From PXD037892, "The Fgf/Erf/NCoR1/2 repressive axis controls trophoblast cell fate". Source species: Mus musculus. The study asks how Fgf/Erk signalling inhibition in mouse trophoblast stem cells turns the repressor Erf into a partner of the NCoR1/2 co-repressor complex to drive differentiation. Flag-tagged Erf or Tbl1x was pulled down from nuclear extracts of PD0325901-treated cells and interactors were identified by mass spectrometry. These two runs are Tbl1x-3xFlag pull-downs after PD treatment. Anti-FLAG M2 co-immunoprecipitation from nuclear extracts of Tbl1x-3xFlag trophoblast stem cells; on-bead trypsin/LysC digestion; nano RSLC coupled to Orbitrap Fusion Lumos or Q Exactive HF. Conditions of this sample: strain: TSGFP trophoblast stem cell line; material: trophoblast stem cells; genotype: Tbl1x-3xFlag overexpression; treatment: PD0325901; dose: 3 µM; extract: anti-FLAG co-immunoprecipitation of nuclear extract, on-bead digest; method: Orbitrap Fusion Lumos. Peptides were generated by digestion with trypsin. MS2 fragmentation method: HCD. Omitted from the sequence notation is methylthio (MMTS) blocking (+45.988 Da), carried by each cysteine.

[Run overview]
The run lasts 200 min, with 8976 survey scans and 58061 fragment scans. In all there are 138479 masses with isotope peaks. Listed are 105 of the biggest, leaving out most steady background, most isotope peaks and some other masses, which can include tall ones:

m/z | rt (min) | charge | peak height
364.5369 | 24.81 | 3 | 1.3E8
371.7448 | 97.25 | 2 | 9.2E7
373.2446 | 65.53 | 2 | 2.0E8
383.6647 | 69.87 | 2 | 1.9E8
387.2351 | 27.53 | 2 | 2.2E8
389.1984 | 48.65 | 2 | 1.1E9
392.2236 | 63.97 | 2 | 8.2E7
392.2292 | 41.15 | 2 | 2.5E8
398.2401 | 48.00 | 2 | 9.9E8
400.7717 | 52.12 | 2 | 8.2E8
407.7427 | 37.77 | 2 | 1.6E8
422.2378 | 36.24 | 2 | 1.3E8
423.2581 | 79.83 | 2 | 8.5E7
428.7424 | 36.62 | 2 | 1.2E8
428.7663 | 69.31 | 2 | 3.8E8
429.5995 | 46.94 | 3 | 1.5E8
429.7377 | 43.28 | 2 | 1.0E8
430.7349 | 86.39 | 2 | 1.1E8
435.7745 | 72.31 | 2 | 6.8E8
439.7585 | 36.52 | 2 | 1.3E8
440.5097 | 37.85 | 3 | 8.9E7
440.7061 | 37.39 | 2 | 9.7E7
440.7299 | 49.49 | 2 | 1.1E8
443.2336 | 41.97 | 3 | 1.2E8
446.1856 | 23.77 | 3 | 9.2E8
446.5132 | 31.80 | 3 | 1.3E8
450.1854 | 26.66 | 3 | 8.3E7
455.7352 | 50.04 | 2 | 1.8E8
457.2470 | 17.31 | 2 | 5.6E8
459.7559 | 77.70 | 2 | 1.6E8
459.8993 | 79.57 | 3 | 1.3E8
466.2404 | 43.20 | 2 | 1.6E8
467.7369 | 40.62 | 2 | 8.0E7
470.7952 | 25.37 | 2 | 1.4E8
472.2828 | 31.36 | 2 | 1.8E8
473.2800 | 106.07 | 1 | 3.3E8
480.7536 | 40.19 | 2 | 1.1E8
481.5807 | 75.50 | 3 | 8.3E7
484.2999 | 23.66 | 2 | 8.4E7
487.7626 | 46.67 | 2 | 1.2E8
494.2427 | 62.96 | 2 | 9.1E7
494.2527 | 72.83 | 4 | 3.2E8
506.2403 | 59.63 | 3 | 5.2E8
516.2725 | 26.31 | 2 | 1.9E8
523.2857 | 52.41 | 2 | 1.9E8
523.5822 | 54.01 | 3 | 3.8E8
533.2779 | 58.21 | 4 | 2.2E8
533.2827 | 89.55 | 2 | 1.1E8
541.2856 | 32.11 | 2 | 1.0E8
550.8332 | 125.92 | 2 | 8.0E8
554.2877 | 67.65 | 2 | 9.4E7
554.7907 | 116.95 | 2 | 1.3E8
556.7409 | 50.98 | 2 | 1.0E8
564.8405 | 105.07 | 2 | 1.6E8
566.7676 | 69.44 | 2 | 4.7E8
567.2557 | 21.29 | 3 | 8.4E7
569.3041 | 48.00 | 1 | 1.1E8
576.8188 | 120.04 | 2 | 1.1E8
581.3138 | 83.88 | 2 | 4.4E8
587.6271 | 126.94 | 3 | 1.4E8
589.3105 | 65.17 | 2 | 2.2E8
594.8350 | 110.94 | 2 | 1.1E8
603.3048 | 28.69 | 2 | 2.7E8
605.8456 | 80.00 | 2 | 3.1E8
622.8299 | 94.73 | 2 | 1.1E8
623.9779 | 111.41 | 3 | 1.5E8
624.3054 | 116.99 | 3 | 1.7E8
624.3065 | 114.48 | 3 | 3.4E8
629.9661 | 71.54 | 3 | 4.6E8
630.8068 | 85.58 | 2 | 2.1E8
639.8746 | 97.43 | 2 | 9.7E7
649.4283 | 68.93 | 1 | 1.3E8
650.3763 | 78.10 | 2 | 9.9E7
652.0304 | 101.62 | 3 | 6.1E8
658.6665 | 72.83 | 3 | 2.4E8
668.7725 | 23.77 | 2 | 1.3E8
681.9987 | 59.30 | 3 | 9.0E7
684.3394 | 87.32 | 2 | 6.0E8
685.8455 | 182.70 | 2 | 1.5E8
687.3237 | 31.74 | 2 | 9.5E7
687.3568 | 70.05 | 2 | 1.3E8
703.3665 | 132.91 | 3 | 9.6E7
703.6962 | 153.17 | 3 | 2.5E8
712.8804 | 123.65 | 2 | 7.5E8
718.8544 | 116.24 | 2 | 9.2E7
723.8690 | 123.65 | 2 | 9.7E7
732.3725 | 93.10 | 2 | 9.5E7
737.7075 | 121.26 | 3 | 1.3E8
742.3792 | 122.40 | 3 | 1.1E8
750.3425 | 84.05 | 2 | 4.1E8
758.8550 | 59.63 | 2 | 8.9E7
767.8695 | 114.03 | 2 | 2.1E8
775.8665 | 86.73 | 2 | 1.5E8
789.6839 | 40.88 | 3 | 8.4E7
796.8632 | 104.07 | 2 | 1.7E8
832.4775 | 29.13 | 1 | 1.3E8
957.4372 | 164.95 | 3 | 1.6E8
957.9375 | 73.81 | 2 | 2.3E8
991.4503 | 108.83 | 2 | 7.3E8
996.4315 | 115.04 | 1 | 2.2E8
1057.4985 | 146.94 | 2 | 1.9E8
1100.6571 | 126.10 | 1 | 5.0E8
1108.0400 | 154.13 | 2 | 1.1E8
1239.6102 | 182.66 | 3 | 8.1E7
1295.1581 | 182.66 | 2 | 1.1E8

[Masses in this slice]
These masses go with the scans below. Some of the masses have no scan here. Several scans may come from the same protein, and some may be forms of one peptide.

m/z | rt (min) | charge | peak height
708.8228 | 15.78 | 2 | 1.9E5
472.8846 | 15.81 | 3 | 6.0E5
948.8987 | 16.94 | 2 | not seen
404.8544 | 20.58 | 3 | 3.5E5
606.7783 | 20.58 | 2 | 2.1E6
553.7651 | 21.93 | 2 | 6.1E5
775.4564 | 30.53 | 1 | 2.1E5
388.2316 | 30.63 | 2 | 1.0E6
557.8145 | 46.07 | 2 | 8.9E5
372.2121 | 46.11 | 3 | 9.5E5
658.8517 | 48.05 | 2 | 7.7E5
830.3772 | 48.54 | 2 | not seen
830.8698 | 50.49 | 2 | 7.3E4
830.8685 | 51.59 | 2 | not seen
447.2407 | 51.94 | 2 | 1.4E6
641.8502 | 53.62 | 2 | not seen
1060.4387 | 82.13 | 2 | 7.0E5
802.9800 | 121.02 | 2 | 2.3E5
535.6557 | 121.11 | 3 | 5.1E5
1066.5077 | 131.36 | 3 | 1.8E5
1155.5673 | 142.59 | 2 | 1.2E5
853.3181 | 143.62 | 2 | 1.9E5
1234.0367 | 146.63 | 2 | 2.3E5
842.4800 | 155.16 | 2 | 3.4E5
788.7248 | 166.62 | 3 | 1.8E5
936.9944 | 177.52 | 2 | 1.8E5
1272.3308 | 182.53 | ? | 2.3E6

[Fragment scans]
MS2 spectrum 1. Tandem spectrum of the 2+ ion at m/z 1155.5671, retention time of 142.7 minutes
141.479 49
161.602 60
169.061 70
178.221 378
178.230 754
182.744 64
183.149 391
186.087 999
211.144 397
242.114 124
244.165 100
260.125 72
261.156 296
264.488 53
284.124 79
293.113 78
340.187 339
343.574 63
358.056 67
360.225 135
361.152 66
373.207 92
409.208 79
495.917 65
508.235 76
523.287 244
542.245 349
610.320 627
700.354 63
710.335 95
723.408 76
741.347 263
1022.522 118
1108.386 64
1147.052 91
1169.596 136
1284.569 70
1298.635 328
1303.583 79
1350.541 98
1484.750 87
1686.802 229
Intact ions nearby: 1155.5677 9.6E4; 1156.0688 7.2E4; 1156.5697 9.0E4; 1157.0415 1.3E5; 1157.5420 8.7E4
Fragment assignments:
186.087 b2
610.320 y5
211.144 PL internal
183.149 PL-CO internal
542.245 PLESD internal
340.187 PLE internal
1298.635 y11
261.156 y2
523.287 y4
1686.802 y15
1169.596 y10
360.225 y3
1022.522 y9
1147.052 precursor-NH3²⁺
1484.750 y13
723.408 y6
169.061 b2-NH3
Match: GQVPLESDSVEFNNAISYVNK
Estimated probability: 99%
Source protein: Paired amphipathic helix protein Sin3b (Sin3b, Q62141)

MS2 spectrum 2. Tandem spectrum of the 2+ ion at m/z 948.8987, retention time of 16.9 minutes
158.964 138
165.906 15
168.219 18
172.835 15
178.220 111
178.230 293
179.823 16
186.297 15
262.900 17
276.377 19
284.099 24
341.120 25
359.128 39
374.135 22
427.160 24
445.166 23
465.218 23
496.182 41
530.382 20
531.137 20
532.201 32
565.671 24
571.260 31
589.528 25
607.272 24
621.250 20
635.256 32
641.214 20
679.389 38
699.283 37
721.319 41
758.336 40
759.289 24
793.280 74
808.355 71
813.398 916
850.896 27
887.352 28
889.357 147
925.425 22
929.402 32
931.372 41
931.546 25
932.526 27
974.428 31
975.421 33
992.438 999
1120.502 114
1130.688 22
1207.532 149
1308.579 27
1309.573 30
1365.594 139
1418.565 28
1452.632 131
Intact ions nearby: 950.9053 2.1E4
Fragment assignments:
992.438 y11
1207.532 y13
1365.594 y15
1452.632 y16
1120.502 y12
808.355 y9
721.319 y8
975.421 y11-NH3
532.201 b7
974.428 y11-H2O
1309.573 y14+i
887.352 b11-H2O
1308.579 y14
607.272 y6
759.289 b10-H2O
427.160 b6-H2O
445.166 b6
374.135 b5
Match: DGSGGASGTSQPSSGGGSSNSR
Estimated probability: 90%
Source protein: Cyclin-dependent kinase 12 (Cdk12, Q14AX6)

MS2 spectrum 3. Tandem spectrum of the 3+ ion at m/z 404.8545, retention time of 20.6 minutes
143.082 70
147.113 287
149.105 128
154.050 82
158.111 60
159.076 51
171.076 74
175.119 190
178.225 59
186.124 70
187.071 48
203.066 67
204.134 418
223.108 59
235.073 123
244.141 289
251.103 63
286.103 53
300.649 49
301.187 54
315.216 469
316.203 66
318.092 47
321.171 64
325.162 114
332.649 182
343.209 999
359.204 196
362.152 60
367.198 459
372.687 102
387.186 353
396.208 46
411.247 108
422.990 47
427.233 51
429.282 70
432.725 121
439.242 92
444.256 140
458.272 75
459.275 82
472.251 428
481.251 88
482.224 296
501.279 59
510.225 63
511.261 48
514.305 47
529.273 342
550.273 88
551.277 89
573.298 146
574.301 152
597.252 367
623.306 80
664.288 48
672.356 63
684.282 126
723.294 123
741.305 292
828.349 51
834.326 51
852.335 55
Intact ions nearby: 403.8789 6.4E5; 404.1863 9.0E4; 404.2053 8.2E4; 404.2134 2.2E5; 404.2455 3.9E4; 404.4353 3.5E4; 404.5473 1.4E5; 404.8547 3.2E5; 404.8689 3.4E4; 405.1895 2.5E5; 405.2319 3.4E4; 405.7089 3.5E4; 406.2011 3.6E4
Fragment assignments:
343.209 b3
315.216 a3
367.198 y3
472.251 b4
204.134 y2
597.252 y5
529.273 b5
482.224 y4
741.305 y7
244.141 b2
147.113 y1
444.256 a4
684.282 y6
723.294 y7-H2O
186.124 y2-H2O
203.066 SD internal
362.152 y7-H2O²⁺
501.279 a5
852.335 y8-H2O
828.349 b8-H2O
159.076 EG-CO internal
187.071 EG internal
511.261 b5-H2O
318.092 SDD internal
Match: RSVEGSDDYGK
Estimated probability: 99%
Source protein: Cyclin-dependent kinase 12 (Cdk12, Q14AX6)

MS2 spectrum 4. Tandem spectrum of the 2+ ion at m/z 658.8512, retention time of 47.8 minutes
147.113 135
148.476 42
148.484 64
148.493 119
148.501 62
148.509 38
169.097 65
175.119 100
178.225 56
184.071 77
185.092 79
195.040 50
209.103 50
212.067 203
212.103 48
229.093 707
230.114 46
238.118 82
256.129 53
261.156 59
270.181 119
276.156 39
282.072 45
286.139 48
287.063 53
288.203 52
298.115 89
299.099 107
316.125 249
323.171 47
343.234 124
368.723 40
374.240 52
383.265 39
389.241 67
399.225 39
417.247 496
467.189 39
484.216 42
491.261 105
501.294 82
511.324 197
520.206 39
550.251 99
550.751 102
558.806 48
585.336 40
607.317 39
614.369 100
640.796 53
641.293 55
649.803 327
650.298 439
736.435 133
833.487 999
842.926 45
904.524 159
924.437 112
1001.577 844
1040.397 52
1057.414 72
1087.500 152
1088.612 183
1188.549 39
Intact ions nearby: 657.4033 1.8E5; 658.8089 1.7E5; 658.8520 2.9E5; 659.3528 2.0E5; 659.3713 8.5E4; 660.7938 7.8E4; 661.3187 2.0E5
Fragment assignments:
833.487 y8
1001.577 y10
229.093 b2
417.247 y8²⁺
316.125 b3
212.067 b2-NH3
511.324 y5
1088.612 y11
904.524 y9
147.113 y1
736.435 y7
343.234 y3
299.099 b3-NH3
491.261 PAPPQ internal
298.115 b3-H2O
501.294 y10²⁺
238.118 SPA-H2O internal
185.092 SP internal
169.097 PA internal
256.129 SPA internal
323.171 PPQ internal
484.216 b5
368.723 y7²⁺
467.189 b5-NH3
Match: NNSPAPPQPAPVK
Estimated probability: 99%
Source protein: Cyclin-dependent kinase 12 (Cdk12, Q14AX6)

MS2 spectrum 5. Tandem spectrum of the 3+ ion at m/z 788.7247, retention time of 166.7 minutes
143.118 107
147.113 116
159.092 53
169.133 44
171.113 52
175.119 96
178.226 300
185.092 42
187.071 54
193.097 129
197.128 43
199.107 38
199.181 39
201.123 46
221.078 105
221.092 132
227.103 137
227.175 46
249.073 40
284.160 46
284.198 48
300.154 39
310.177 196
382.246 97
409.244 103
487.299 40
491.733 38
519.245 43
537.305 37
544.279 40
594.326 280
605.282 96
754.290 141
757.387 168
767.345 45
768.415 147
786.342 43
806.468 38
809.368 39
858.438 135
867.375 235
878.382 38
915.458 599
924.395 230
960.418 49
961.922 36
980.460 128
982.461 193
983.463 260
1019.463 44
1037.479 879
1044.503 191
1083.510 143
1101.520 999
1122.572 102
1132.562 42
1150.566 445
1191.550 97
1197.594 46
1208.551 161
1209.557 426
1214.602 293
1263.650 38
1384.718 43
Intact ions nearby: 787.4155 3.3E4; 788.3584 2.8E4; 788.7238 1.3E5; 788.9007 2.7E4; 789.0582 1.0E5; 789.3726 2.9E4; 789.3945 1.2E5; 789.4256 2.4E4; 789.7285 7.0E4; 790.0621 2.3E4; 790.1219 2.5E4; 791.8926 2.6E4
Fragment assignments:
1101.520 y10
1037.479 b9
915.458 y8
1150.566 b10
1214.602 y11
594.326 y5
867.375 b7
310.177 y2
1044.503 y9
757.387 y6
1083.510 y10-H2O
754.290 b6
858.438 y7
221.092 YG internal
193.097 YG-CO internal
980.460 b8
147.113 y1
143.118 IG-CO internal
221.078 a2
409.244 y3
1122.572 a10
187.071 GE internal
171.113 IG internal
284.198 IIG internal
227.175 II internal
1019.463 b9-H2O
519.245 b9²⁺
1384.718 y13
1132.562 b10-H2O
249.073 b2
199.181 II-CO internal
300.154 IGE internal
1263.650 b11
537.305 y4
Match: CVDKFDIIGIIGEGTYGQVYK
Estimated probability: 99%
Source protein: Cyclin-dependent kinase 12 (Cdk12, Q14AX6) (or a close relative)

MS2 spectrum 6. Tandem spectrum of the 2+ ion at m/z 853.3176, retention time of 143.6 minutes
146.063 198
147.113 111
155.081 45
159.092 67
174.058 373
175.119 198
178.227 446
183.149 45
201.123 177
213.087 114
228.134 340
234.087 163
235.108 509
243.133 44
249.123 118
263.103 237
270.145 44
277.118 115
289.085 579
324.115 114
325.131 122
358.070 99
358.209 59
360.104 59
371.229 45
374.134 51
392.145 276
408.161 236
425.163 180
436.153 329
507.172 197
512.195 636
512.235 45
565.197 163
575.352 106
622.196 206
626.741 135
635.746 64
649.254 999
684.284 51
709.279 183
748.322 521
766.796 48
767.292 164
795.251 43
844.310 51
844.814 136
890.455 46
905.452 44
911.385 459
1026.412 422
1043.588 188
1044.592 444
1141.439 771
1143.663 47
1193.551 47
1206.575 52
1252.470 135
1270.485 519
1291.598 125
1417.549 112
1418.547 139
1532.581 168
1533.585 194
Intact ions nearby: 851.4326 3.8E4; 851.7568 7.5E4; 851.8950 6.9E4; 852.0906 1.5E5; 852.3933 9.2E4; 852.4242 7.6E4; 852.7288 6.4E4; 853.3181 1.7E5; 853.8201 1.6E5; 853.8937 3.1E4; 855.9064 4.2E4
Fragment assignments:
649.254 y5
1141.439 y9
512.195 y4
289.085 b2
748.322 y6
1270.485 y10
235.108 DF-CO internal
911.385 y7
1026.412 y8
174.058 b1
436.153 b3
392.145 DFE internal
263.103 DF internal
408.161 a3
146.063 a1
175.119 y1
507.172 DFED internal
1533.585 y12+i
709.279 y11²⁺
425.163 y3
1532.581 y12
565.197 b4
1418.547 y11+i
1252.470 y10-H2O
626.741 y10-H2O²⁺
249.123 FE-CO internal
277.118 FE internal
324.115 y2
1417.549 y11
635.746 y10²⁺
360.104 EDD internal
844.310 precursor-H2O²⁺
374.134 DFE-H2O internal
766.796 y12²⁺
795.251 b6
Match: (ac)-MDFEDDYVHSTCR
Estimated probability: 99%
Source protein: DBIRD complex subunit ZNF326 (Znf326, O88291)

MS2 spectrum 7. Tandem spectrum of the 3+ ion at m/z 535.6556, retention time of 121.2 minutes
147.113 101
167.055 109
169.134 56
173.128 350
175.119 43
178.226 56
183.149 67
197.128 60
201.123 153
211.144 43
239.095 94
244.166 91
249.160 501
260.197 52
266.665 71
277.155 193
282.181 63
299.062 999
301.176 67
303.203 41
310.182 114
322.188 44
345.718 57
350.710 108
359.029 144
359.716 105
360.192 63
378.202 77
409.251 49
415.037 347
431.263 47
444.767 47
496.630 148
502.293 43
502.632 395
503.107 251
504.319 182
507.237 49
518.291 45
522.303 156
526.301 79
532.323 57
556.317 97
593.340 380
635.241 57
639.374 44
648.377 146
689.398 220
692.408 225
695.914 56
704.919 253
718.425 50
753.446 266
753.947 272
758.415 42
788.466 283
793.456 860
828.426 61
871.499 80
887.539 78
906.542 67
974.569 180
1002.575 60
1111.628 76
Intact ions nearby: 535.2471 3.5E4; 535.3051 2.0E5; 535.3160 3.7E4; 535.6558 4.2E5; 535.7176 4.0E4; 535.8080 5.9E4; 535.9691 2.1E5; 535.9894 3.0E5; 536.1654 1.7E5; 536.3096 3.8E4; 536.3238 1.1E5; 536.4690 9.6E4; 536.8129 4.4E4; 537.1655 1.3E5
Fragment assignments:
502.632 y14³⁺
788.466 y7
753.947 y14²⁺+i
753.446 y14²⁺
704.919 y13²⁺
689.398 y6
504.319 y4
974.569 y9
648.377 y12²⁺
350.710 b7-H2O²⁺
359.716 b7²⁺
147.113 y1
556.317 y10²⁺
887.539 y8
1111.628 y10
282.181 PLA internal
197.128 b2
532.323 PLALH internal
169.134 a2
695.914 y13-H2O²⁺
260.197 y2
718.425 b7
409.251 b8²⁺
639.374 y12-H2O²⁺
322.188 ALH internal
Match: VPLALHSVVGQPFLK
Estimated probability: 99%
Source protein: Cyclin-dependent kinase 12 (Cdk12, Q14AX6)

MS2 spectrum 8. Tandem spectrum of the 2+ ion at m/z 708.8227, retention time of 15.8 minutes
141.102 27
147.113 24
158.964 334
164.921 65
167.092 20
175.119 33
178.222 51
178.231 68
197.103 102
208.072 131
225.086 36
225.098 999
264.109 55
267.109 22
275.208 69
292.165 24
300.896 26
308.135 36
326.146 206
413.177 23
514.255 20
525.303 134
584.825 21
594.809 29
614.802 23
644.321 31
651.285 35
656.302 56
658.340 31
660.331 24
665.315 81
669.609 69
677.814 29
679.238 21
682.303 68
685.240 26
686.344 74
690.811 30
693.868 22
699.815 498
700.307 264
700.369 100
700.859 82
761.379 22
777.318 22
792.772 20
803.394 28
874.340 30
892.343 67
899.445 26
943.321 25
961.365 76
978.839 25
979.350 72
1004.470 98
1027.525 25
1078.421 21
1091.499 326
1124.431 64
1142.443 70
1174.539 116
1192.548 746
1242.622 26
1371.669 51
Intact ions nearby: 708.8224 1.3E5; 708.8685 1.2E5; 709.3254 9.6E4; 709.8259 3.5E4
Fragment assignments:
225.098 b2
1192.548 y10
699.815 precursor-H2O²⁺
1091.499 y9
700.307 precursor-NH3²⁺
326.146 b3
525.303 y4
1174.539 y10-H2O
197.103 a2
1004.470 y8
961.365 b9-H2O
1142.443 b10
275.208 y2
892.343 b8
1124.431 b10-H2O
656.302 y11-H2O²⁺
308.135 b3-H2O
874.340 b8-H2O
803.394 y6
292.165 YK internal
147.113 y1
413.177 b4
777.318 b7
Match: SHTSSNYDSYKK
Estimated probability: 99%
Source protein: Cyclin-dependent kinase 12 (Cdk12, Q14AX6)

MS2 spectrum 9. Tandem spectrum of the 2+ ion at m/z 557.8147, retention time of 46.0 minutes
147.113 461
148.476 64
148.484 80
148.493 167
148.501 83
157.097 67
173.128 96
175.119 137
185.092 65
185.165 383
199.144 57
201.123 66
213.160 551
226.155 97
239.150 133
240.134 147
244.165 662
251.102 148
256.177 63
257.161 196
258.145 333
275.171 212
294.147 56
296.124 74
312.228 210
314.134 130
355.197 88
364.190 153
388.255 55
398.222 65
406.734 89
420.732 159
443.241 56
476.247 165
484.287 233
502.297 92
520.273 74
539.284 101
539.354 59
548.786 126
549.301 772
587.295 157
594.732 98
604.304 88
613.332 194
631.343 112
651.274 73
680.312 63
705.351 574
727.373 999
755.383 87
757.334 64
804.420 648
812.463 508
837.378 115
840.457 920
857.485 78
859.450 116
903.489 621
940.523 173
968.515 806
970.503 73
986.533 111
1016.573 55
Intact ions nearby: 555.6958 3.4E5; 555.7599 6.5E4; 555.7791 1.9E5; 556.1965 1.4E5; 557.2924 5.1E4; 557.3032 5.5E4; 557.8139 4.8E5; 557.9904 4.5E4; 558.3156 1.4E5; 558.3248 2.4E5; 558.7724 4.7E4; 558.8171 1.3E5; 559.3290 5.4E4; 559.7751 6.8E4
Fragment assignments:
727.373 b6
840.457 b7
968.515 b8
549.301 precursor-NH3²⁺
812.463 a7
147.113 y1
258.145 y2-NH3
484.287 b4
275.171 y2
257.161 y2-H2O
613.332 b5
940.523 a8
476.247 b8-NH3²⁺
420.732 b7²⁺
364.190 b6²⁺
239.150 b2-NH3
859.450 y7
631.343 y5
502.297 y4
256.177 b2
388.255 y3
Match: VRLDENLQK
Estimated probability: 99%
Source protein: Cyclin-dependent kinase 12 (Cdk12, Q14AX6)

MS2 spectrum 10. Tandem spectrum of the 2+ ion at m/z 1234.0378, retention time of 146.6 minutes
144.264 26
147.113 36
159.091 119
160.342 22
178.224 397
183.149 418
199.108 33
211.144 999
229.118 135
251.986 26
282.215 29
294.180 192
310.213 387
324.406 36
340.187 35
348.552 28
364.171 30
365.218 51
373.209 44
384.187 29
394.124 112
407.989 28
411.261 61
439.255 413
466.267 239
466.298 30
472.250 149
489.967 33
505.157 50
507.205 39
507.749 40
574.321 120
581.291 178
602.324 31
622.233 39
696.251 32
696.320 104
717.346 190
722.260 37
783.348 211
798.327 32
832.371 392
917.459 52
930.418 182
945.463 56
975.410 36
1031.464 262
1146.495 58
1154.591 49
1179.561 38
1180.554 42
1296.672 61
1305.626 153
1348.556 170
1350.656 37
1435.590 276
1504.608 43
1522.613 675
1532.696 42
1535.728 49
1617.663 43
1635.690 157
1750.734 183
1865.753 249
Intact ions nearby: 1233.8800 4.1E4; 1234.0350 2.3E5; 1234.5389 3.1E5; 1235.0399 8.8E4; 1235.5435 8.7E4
Fragment assignments:
211.144 b2
1522.613 y14
183.149 a2
439.255 b4
832.371 b7
310.213 b3
1435.590 y13
1031.464 y9
1865.753 y17
466.267 y4
783.348 y7
294.180 y2
717.346 b6
1750.734 y16
930.418 y8
581.291 y5
1348.556 y12
1635.690 y15
229.118 VE internal
574.321 a5
394.124 YDD internal
696.320 y6
411.261 a4
1146.495 y10
945.463 b8
917.459 a8
365.218 y3
1504.608 y14-H2O
507.205 VEYD internal
147.113 y1
602.324 b5
282.215 a3
Match: PLVEYDDISSDSDTFSDDTAFK
Estimated probability: 99%
Source protein: Cyclin-dependent kinase 12 (Cdk12, Q14AX6)

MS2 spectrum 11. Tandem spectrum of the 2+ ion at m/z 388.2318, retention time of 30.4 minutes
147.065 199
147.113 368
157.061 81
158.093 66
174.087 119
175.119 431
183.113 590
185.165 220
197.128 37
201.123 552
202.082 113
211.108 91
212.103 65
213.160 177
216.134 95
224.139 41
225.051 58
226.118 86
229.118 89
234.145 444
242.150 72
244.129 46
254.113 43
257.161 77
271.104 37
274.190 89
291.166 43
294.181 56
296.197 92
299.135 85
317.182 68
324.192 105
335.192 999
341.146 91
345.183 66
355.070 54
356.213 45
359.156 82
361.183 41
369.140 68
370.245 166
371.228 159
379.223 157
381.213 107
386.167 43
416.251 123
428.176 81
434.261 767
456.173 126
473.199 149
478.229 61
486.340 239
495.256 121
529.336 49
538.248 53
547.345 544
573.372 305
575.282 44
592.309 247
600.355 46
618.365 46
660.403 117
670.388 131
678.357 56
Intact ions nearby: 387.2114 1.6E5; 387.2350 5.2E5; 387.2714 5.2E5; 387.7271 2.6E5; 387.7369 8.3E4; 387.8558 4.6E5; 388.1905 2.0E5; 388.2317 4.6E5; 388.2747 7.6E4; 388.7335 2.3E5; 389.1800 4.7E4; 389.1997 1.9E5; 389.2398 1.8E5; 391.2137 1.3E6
Fragment assignments:
335.192 y3
434.261 y4
201.123 a2
547.345 y5
234.145 y2
147.113 y1
185.165 VI-CO internal
213.160 VI internal
379.223 precursor-H2O²⁺
416.251 y4-H2O
324.192 b3-H2O
216.134 y2-H2O
211.108 b2-H2O
229.118 b2
317.182 y3-H2O
529.336 y5-H2O
Match: EVIVTSK
Estimated probability: 95%
Source protein: Cyclin-dependent kinase 12 (Cdk12, Q14AX6)

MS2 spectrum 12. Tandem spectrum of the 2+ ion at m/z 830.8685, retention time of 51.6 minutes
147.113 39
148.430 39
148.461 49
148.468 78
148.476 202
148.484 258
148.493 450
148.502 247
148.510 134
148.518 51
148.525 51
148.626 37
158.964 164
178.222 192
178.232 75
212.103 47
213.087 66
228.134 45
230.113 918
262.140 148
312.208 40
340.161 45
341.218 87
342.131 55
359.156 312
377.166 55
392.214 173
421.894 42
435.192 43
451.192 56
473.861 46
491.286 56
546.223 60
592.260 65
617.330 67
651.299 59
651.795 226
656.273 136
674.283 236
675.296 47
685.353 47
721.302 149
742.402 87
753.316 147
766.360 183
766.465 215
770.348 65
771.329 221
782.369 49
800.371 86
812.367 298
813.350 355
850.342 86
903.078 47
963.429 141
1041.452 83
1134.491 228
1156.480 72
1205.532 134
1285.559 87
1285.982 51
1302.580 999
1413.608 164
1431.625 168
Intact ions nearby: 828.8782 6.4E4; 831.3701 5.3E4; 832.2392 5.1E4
Fragment assignments:
1302.580 y12
230.113 b2
359.156 b3
1134.491 y10
651.795 y12²⁺
1431.625 y13
1413.608 y13-H2O
721.302 y6
262.140 y2
963.429 y8
1205.532 y11
1285.559 y12-NH3
850.342 y7
213.087 b2-NH3
592.260 y5
342.131 b3-NH3
377.166 y3
212.103 b2-H2O
340.161 PAGN internal
228.134 NL internal
147.113 y1
Match: TQEPAGNLEENTN(deam)DK
Estimated probability: 98%
Source protein: Cyclin-dependent kinase 12 (Cdk12, Q14AX6)

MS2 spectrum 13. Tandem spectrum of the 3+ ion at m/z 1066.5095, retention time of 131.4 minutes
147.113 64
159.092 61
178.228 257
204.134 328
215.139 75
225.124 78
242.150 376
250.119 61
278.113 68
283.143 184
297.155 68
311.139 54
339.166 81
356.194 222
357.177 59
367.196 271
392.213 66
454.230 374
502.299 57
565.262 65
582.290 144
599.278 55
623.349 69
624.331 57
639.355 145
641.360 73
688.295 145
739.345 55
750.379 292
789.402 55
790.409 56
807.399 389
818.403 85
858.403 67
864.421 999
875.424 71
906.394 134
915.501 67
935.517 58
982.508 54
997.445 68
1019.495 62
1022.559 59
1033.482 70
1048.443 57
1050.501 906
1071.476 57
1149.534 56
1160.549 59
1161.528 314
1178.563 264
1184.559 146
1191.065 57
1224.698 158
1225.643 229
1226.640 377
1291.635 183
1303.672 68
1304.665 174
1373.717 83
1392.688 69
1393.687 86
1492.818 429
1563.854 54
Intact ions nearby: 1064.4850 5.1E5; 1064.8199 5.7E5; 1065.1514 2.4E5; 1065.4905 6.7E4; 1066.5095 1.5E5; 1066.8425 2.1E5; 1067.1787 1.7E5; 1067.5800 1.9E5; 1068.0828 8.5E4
Fragment assignments:
864.421 y9
1050.501 y10
807.399 y8
242.150 b2
454.230 y4
204.134 y2
1161.528 y11-NH3
750.379 y7
367.196 y3
1178.563 y11
356.194 b3
1291.635 y12
688.295 b6-NH3
582.290 y5
1393.687 y13+i
818.403 b7
339.166 b3-NH3
225.124 b2-NH3
215.139 TL internal
875.424 b8
1033.482 y10-NH3
1392.688 y13
297.155 PAQ internal
278.113 NY internal
858.403 b8-NH3
565.262 y5-NH3
147.113 y1
250.119 NY-CO internal
159.092 imm W
1160.549 y11-H2O
357.177 GELG internal
790.409 a7
Match: LQNYGELGPGTTGANSSGTTLQWGGPAQSYGK
Estimated probability: 99%
Source protein: Cyclin-dependent kinase 12 (Cdk12, Q14AX6)

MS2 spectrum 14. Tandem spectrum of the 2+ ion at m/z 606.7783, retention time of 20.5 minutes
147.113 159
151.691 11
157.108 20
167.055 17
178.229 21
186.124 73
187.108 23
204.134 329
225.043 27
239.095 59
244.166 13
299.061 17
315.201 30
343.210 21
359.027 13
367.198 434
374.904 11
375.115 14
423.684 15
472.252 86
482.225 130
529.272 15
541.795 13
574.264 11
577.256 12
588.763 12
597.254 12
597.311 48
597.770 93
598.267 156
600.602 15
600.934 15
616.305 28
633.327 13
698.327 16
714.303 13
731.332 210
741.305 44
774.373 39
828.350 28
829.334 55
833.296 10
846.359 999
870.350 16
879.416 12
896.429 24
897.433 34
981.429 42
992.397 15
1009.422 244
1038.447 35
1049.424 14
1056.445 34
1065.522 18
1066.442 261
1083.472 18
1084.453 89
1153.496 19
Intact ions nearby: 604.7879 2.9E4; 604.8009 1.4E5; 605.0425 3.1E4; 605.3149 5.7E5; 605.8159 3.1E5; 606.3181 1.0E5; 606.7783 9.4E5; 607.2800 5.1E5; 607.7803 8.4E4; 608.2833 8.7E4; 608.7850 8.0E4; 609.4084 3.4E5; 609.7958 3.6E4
The same neutral mass as scan 3, in a different charge state and at about the same time. The peaks in common include scan 3's b4, b5, y1, y2, y3, y4, y5 and y7.
Fragment assignments:
846.359 b8
367.198 y3
204.134 y2
1066.442 b10
1009.422 b9
731.332 b7
147.113 y1
598.267 precursor-NH3²⁺
482.225 y4
597.770 precursor-H2O²⁺
472.252 b4
186.124 y2-H2O
829.334 b8-NH3
741.305 y7
981.429 a9
1038.447 y10-H2O
1056.445 y10
616.305 b6
828.350 b8-H2O
187.108 y2-NH3
343.210 b3
870.350 y8
529.272 b5
992.397 b9-NH3
423.684 b8²⁺
375.115 GSDD internal
1049.424 b10-NH3
714.303 b7-NH3
597.254 y5
Match: RSVEGSDDYGK
Estimated probability: 99%
Source protein: Cyclin-dependent kinase 12 (Cdk12, Q14AX6)

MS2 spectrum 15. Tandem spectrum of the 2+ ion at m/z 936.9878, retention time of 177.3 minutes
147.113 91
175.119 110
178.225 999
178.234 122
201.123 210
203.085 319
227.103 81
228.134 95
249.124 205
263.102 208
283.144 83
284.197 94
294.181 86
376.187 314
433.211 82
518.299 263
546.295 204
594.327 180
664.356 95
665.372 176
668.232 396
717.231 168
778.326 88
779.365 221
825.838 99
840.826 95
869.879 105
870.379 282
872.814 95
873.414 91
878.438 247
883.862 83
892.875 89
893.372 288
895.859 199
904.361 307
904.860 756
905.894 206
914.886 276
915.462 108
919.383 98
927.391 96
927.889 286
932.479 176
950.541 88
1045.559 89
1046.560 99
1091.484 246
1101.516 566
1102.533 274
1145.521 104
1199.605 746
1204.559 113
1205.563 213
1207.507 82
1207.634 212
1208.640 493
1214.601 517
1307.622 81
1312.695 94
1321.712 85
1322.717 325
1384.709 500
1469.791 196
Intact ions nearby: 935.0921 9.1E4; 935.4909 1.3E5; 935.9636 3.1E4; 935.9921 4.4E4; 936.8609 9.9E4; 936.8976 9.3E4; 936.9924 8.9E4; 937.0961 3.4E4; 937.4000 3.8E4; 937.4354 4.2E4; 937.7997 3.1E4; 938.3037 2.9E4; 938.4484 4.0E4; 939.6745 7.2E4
Relative to scan 5, the neutral mass is about 491.19 Da lighter. Recurring here: that scan's y1, y5, y8, y10, y11 and y13. Shifted by that mass: scan 5's b6 to 263.102 (b2 here), b7 to 376.187 (b3 here), b9 to 546.295 (b5 here).
Fragment assignments:
1101.516 y10
1214.601 y11
1384.709 y13
376.187 b3
518.299 a5
263.102 b2
546.295 b5
594.327 y5
915.462 y8
664.356 y12²⁺
147.113 y1
Match: FDIIGIIGEGTYGQVYK
Estimated probability: 99%
Source protein: Cyclin-dependent kinase 12 (Cdk12, Q14AX6) (or a close relative)

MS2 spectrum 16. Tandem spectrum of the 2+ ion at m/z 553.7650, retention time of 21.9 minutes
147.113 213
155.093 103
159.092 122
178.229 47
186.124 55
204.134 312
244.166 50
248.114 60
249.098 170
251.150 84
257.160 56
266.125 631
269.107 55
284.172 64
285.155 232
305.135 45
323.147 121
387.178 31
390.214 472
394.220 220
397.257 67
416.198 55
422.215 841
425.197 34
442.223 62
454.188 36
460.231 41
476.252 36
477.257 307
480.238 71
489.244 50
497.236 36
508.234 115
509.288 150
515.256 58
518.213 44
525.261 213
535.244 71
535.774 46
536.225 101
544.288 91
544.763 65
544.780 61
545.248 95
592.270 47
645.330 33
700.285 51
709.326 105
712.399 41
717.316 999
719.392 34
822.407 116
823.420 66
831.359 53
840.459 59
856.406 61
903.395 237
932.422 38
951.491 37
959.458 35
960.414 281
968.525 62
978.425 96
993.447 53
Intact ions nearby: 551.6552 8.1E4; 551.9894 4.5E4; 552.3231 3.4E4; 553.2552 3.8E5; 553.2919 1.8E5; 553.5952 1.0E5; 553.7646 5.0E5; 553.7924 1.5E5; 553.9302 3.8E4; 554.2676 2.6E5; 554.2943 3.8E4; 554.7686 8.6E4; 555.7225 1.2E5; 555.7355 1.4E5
Fragment assignments:
717.316 b6
390.214 y3
204.134 y2
960.414 b8
903.395 b7
147.113 y1
159.092 imm W
545.248 precursor-NH3²⁺
544.763 precursor-H2O²⁺
515.256 b4
186.124 y2-H2O
700.285 b6-NH3
592.270 y5
932.422 a8
Match: RQTESDWGK
Estimated probability: 99%
Source protein: Cyclin-dependent kinase 12 (Cdk12, Q14AX6)

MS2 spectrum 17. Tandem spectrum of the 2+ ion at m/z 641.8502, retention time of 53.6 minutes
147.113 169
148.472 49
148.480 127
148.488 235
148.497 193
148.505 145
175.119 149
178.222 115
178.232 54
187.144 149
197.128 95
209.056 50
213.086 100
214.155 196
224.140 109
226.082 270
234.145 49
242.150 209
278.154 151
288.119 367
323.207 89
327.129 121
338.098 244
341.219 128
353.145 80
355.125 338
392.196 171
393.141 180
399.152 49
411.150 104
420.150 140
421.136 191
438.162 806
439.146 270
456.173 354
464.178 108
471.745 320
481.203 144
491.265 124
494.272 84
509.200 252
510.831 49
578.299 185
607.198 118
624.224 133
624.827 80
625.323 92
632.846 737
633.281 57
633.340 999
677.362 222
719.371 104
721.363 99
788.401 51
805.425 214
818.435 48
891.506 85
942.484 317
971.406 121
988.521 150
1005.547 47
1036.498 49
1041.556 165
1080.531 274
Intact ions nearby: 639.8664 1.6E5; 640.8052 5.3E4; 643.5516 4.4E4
Fragment assignments:
633.340 precursor-NH3²⁺
632.846 precursor-H2O²⁺
471.745 y8²⁺
942.484 y8
677.362 y6
805.425 y7
242.150 b2
214.155 a2
392.196 y3
147.113 y1
1041.556 y9
278.154 y2
988.521 b9-NH3
341.219 b3
491.265 y4
224.140 b2-H2O
323.207 b3-H2O
891.506 b8
494.272 b9-H2O²⁺
788.401 y7-NH3
1005.547 b9
Match: QLVHQSVVNMK
Estimated probability: 99%
Source protein: Cyclin-dependent kinase 12 (Cdk12, Q14AX6)

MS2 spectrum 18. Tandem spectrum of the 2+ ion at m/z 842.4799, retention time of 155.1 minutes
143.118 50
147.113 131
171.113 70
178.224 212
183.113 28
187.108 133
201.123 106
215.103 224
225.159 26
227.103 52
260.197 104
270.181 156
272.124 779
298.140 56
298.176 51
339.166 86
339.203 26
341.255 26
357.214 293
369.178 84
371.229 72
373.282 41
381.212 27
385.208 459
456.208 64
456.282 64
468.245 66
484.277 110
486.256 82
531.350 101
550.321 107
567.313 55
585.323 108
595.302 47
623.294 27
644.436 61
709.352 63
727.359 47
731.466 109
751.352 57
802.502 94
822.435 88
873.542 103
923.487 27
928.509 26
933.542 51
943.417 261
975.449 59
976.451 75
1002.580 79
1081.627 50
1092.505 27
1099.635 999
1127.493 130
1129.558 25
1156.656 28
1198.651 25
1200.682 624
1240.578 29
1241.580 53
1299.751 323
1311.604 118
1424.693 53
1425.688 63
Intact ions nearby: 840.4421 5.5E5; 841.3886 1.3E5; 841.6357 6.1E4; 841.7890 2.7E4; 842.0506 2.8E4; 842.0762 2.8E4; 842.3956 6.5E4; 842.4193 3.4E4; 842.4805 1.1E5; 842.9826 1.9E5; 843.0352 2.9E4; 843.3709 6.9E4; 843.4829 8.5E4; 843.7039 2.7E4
Fragment assignments:
1099.635 y11
272.124 b3
1200.682 y12
385.208 b4
1299.751 y13
357.214 a4
215.103 b2
270.181 VGL internal
187.108 a2
147.113 y1
484.277 b5
731.466 y7
585.323 b6
550.321 y11²⁺
201.123 VT internal
260.197 y2
873.542 y9
531.350 y5
802.502 y8
369.178 PEAA internal
1002.580 y10
371.229 GLVT internal
171.113 GL internal
456.208 PEAAS internal
456.282 a5
644.436 y6
298.140 PEA internal
567.313 b6-H2O
227.103 PE internal
298.176 VTP internal
143.118 GL-CO internal
1081.627 y11-H2O
373.282 y3
183.113 VT-H2O internal
Match: DVGLVTPEAASLGTIIK
Estimated probability: 99%
Source protein: Cyclin-dependent kinase 12 (Cdk12, Q14AX6)

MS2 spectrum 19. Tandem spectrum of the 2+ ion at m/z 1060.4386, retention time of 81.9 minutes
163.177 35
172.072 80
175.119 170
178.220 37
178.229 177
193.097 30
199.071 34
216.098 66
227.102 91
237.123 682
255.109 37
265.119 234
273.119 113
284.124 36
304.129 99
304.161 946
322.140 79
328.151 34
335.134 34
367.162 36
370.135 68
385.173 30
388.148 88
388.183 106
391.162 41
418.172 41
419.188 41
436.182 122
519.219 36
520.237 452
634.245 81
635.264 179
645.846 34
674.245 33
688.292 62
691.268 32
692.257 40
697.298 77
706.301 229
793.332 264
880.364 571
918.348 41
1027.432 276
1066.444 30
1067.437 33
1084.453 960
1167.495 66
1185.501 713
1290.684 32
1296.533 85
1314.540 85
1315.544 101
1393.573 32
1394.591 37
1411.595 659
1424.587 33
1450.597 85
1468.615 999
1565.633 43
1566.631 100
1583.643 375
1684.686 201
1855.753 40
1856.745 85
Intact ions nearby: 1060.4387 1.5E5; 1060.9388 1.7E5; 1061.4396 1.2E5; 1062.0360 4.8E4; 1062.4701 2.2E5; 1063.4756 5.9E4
Fragment assignments:
1468.615 y14
1084.453 y10
304.161 y2
1185.501 y11
237.123 a2
1411.595 y13
880.364 y8
520.237 y4
1583.643 y15
1027.432 y9
793.332 y7
265.119 b2
706.301 y6
1684.686 y16
635.264 y5
175.119 y1
436.182 b4
273.119 GNT internal
1315.544 y12+i
1566.631 y15-NH3
304.129 b3-H2O
227.102 PE internal
388.148 GNTD internal
1296.533 y12-H2O
1856.745 y18+i
1314.540 y12
1450.597 y14-H2O
634.245 b6-H2O
172.072 GN internal
322.140 b3
697.298 y13-H2O²⁺
1167.495 y11-H2O
216.098 NT internal
688.292 y6-H2O
1565.633 y15-H2O
918.348 b9-NH3
419.188 y3
418.172 b4-H2O
692.257 b7-NH3
1855.753 y18
255.109 GNT-H2O internal
519.219 b5-H2O
284.124 GPE internal
335.134 YGN internal
328.151 PET internal
1067.437 y10-NH3
691.268 b7-H2O
1393.573 y13-H2O
385.173 GPET internal
1066.444 y10-H2O
Match: TYGNTDGPETGFSSADTDER
Estimated probability: 99%
Source protein: Cyclin-dependent kinase 12 (Cdk12, Q14AX6)

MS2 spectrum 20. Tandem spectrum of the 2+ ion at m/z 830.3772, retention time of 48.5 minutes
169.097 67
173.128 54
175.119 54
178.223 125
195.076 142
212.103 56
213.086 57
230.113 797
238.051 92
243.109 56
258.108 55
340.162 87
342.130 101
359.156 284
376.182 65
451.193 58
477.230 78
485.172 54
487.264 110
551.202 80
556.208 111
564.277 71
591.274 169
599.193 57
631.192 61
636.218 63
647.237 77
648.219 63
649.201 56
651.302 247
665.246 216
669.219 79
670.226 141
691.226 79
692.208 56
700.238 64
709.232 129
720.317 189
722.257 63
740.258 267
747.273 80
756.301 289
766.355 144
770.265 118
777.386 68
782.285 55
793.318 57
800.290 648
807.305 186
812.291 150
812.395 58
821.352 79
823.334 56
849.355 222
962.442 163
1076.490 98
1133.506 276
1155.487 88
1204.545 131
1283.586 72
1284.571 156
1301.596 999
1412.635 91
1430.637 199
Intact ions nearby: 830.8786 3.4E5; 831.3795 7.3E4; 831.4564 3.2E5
Relative to scan 12, the neutral mass is about 0.98 Da lighter. The peaks in common include that scan's b2 and b3. Shifted by that mass: that scan's y3 to 376.182, y5 to 591.274, y6 to 720.317, y7 to 849.355, y8 to 962.442.
Fragment assignments:
1301.596 y12
230.113 b2
359.156 b3
1133.506 y10
651.302 y12²⁺
849.355 y7
1430.637 y13
720.317 y6
591.274 y5
962.442 y8
1284.571 b12
1204.545 y11
342.130 b3-NH3
1076.490 y9
1412.635 y13-H2O
340.162 PAGN internal
477.230 y4
1283.586 y12-H2O
169.097 PA internal
376.182 y3
213.086 b2-NH3
212.103 b2-H2O
243.109 AGN internal
258.108 QE internal
Match: TQEPAGNLEENTNDK
Estimated probability: 99%
Source protein: Cyclin-dependent kinase 12 (Cdk12, Q14AX6)

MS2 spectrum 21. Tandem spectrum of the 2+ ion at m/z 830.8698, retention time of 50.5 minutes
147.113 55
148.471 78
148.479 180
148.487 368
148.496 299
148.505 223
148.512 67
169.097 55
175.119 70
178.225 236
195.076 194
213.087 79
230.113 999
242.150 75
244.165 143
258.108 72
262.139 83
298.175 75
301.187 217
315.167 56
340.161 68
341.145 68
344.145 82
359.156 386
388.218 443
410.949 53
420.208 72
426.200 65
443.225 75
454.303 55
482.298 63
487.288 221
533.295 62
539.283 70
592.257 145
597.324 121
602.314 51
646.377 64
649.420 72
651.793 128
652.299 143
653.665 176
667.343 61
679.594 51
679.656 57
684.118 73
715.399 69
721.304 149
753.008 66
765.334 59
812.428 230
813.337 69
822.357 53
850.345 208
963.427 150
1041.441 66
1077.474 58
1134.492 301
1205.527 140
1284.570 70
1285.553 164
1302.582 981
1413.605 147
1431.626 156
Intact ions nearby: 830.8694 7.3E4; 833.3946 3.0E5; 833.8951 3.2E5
The same precursor as scan 12. A modification may sit on another residue here, which would move the fragments between the two sites. Shared peaks include that scan's y6, y7, y8, y10, y11, y12, y12²⁺ and y13.
Fragment assignments:
230.113 b2
1302.582 y12
359.156 b3
1134.492 y10
850.345 y7
1285.553 b12
1431.626 y13
963.427 y8
721.304 y6
1413.605 y13-H2O
592.257 y5
652.299 y12²⁺+i
1205.527 y11
651.793 y12²⁺
262.139 y2
213.087 b2-NH3
258.108 QE internal
1284.570 y12-H2O
340.161 PAGN internal
341.145 b3-H2O
426.200 QEPA internal
1077.474 y9
147.113 y1
169.097 PA internal
822.357 precursor-NH3²⁺
Match: TQEPAGNLEEN(deam)TNDK
Estimated probability: 60%
Alternative assignments: TQEPAGNLEENTN(deam)DK - 40%
These differ only in where the modification sits.
Source protein: Cyclin-dependent kinase 12 (Cdk12, Q14AX6)

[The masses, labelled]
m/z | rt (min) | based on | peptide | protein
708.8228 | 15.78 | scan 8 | SHTSSNYDSYKK | Cdk12
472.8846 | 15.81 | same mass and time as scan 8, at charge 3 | SHTSSNYDSYKK | Cdk12
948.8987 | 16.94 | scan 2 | DGSGGASGTSQPSSGGGSSNSR | Cdk12
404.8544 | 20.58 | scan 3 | RSVEGSDDYGK | Cdk12
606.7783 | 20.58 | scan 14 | RSVEGSDDYGK | Cdk12
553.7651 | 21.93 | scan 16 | RQTESDWGK | Cdk12
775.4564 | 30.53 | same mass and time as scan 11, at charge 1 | EVIVTSK | Cdk12
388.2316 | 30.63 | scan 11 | EVIVTSK | Cdk12
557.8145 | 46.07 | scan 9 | VRLDENLQK | Cdk12
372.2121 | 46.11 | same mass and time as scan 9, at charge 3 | VRLDENLQK | Cdk12
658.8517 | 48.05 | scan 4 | NNSPAPPQPAPVK | Cdk12
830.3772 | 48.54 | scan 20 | TQEPAGNLEENTNDK | Cdk12
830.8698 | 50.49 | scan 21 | TQEPAGNLEEN(deam)TNDK (site uncertain) | Cdk12
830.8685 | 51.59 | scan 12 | TQEPAGNLEENTN(deam)DK | Cdk12
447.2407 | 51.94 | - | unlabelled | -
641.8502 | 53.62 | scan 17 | QLVHQSVVNMK | Cdk12
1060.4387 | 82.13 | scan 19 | TYGNTDGPETGFSSADTDER | Cdk12
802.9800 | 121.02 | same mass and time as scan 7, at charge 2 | VPLALHSVVGQPFLK | Cdk12
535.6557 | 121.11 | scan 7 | VPLALHSVVGQPFLK | Cdk12
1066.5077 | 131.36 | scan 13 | LQNYGELGPGTTGANSSGTTLQWGGPAQSYGK | Cdk12
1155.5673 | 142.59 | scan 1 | GQVPLESDSVEFNNAISYVNK | Sin3b
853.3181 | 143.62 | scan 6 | (ac)-MDFEDDYVHSTCR | Znf326
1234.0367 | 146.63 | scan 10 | PLVEYDDISSDSDTFSDDTAFK | Cdk12
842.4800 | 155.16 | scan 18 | DVGLVTPEAASLGTIIK | Cdk12
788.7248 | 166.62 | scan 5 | CVDKFDIIGIIGEGTYGQVYK | Cdk12 (or a close relative)
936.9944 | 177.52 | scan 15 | FDIIGIIGEGTYGQVYK | Cdk12 (or a close relative)
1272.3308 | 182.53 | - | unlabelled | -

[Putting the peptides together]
- Scans 2, 3, 4, 5, 7, 8, 9, 10, 11, 12, 13, 14, 15, 16, 17, 18, 19, 20 and 21: 16 peptides of Cyclin-dependent kinase 12 (Cdk12, Q14AX6). These scans cover residues 12-33, 52-90, 152-162, 252-263, 478-486, 507-513, 709-717, 719-739, 776-786, 1077-1089, 1216-1230, 1333-1352, 1404-1418 and 1433-1464 of its 1484 residues. 2 of the peptides could also come from a close relative.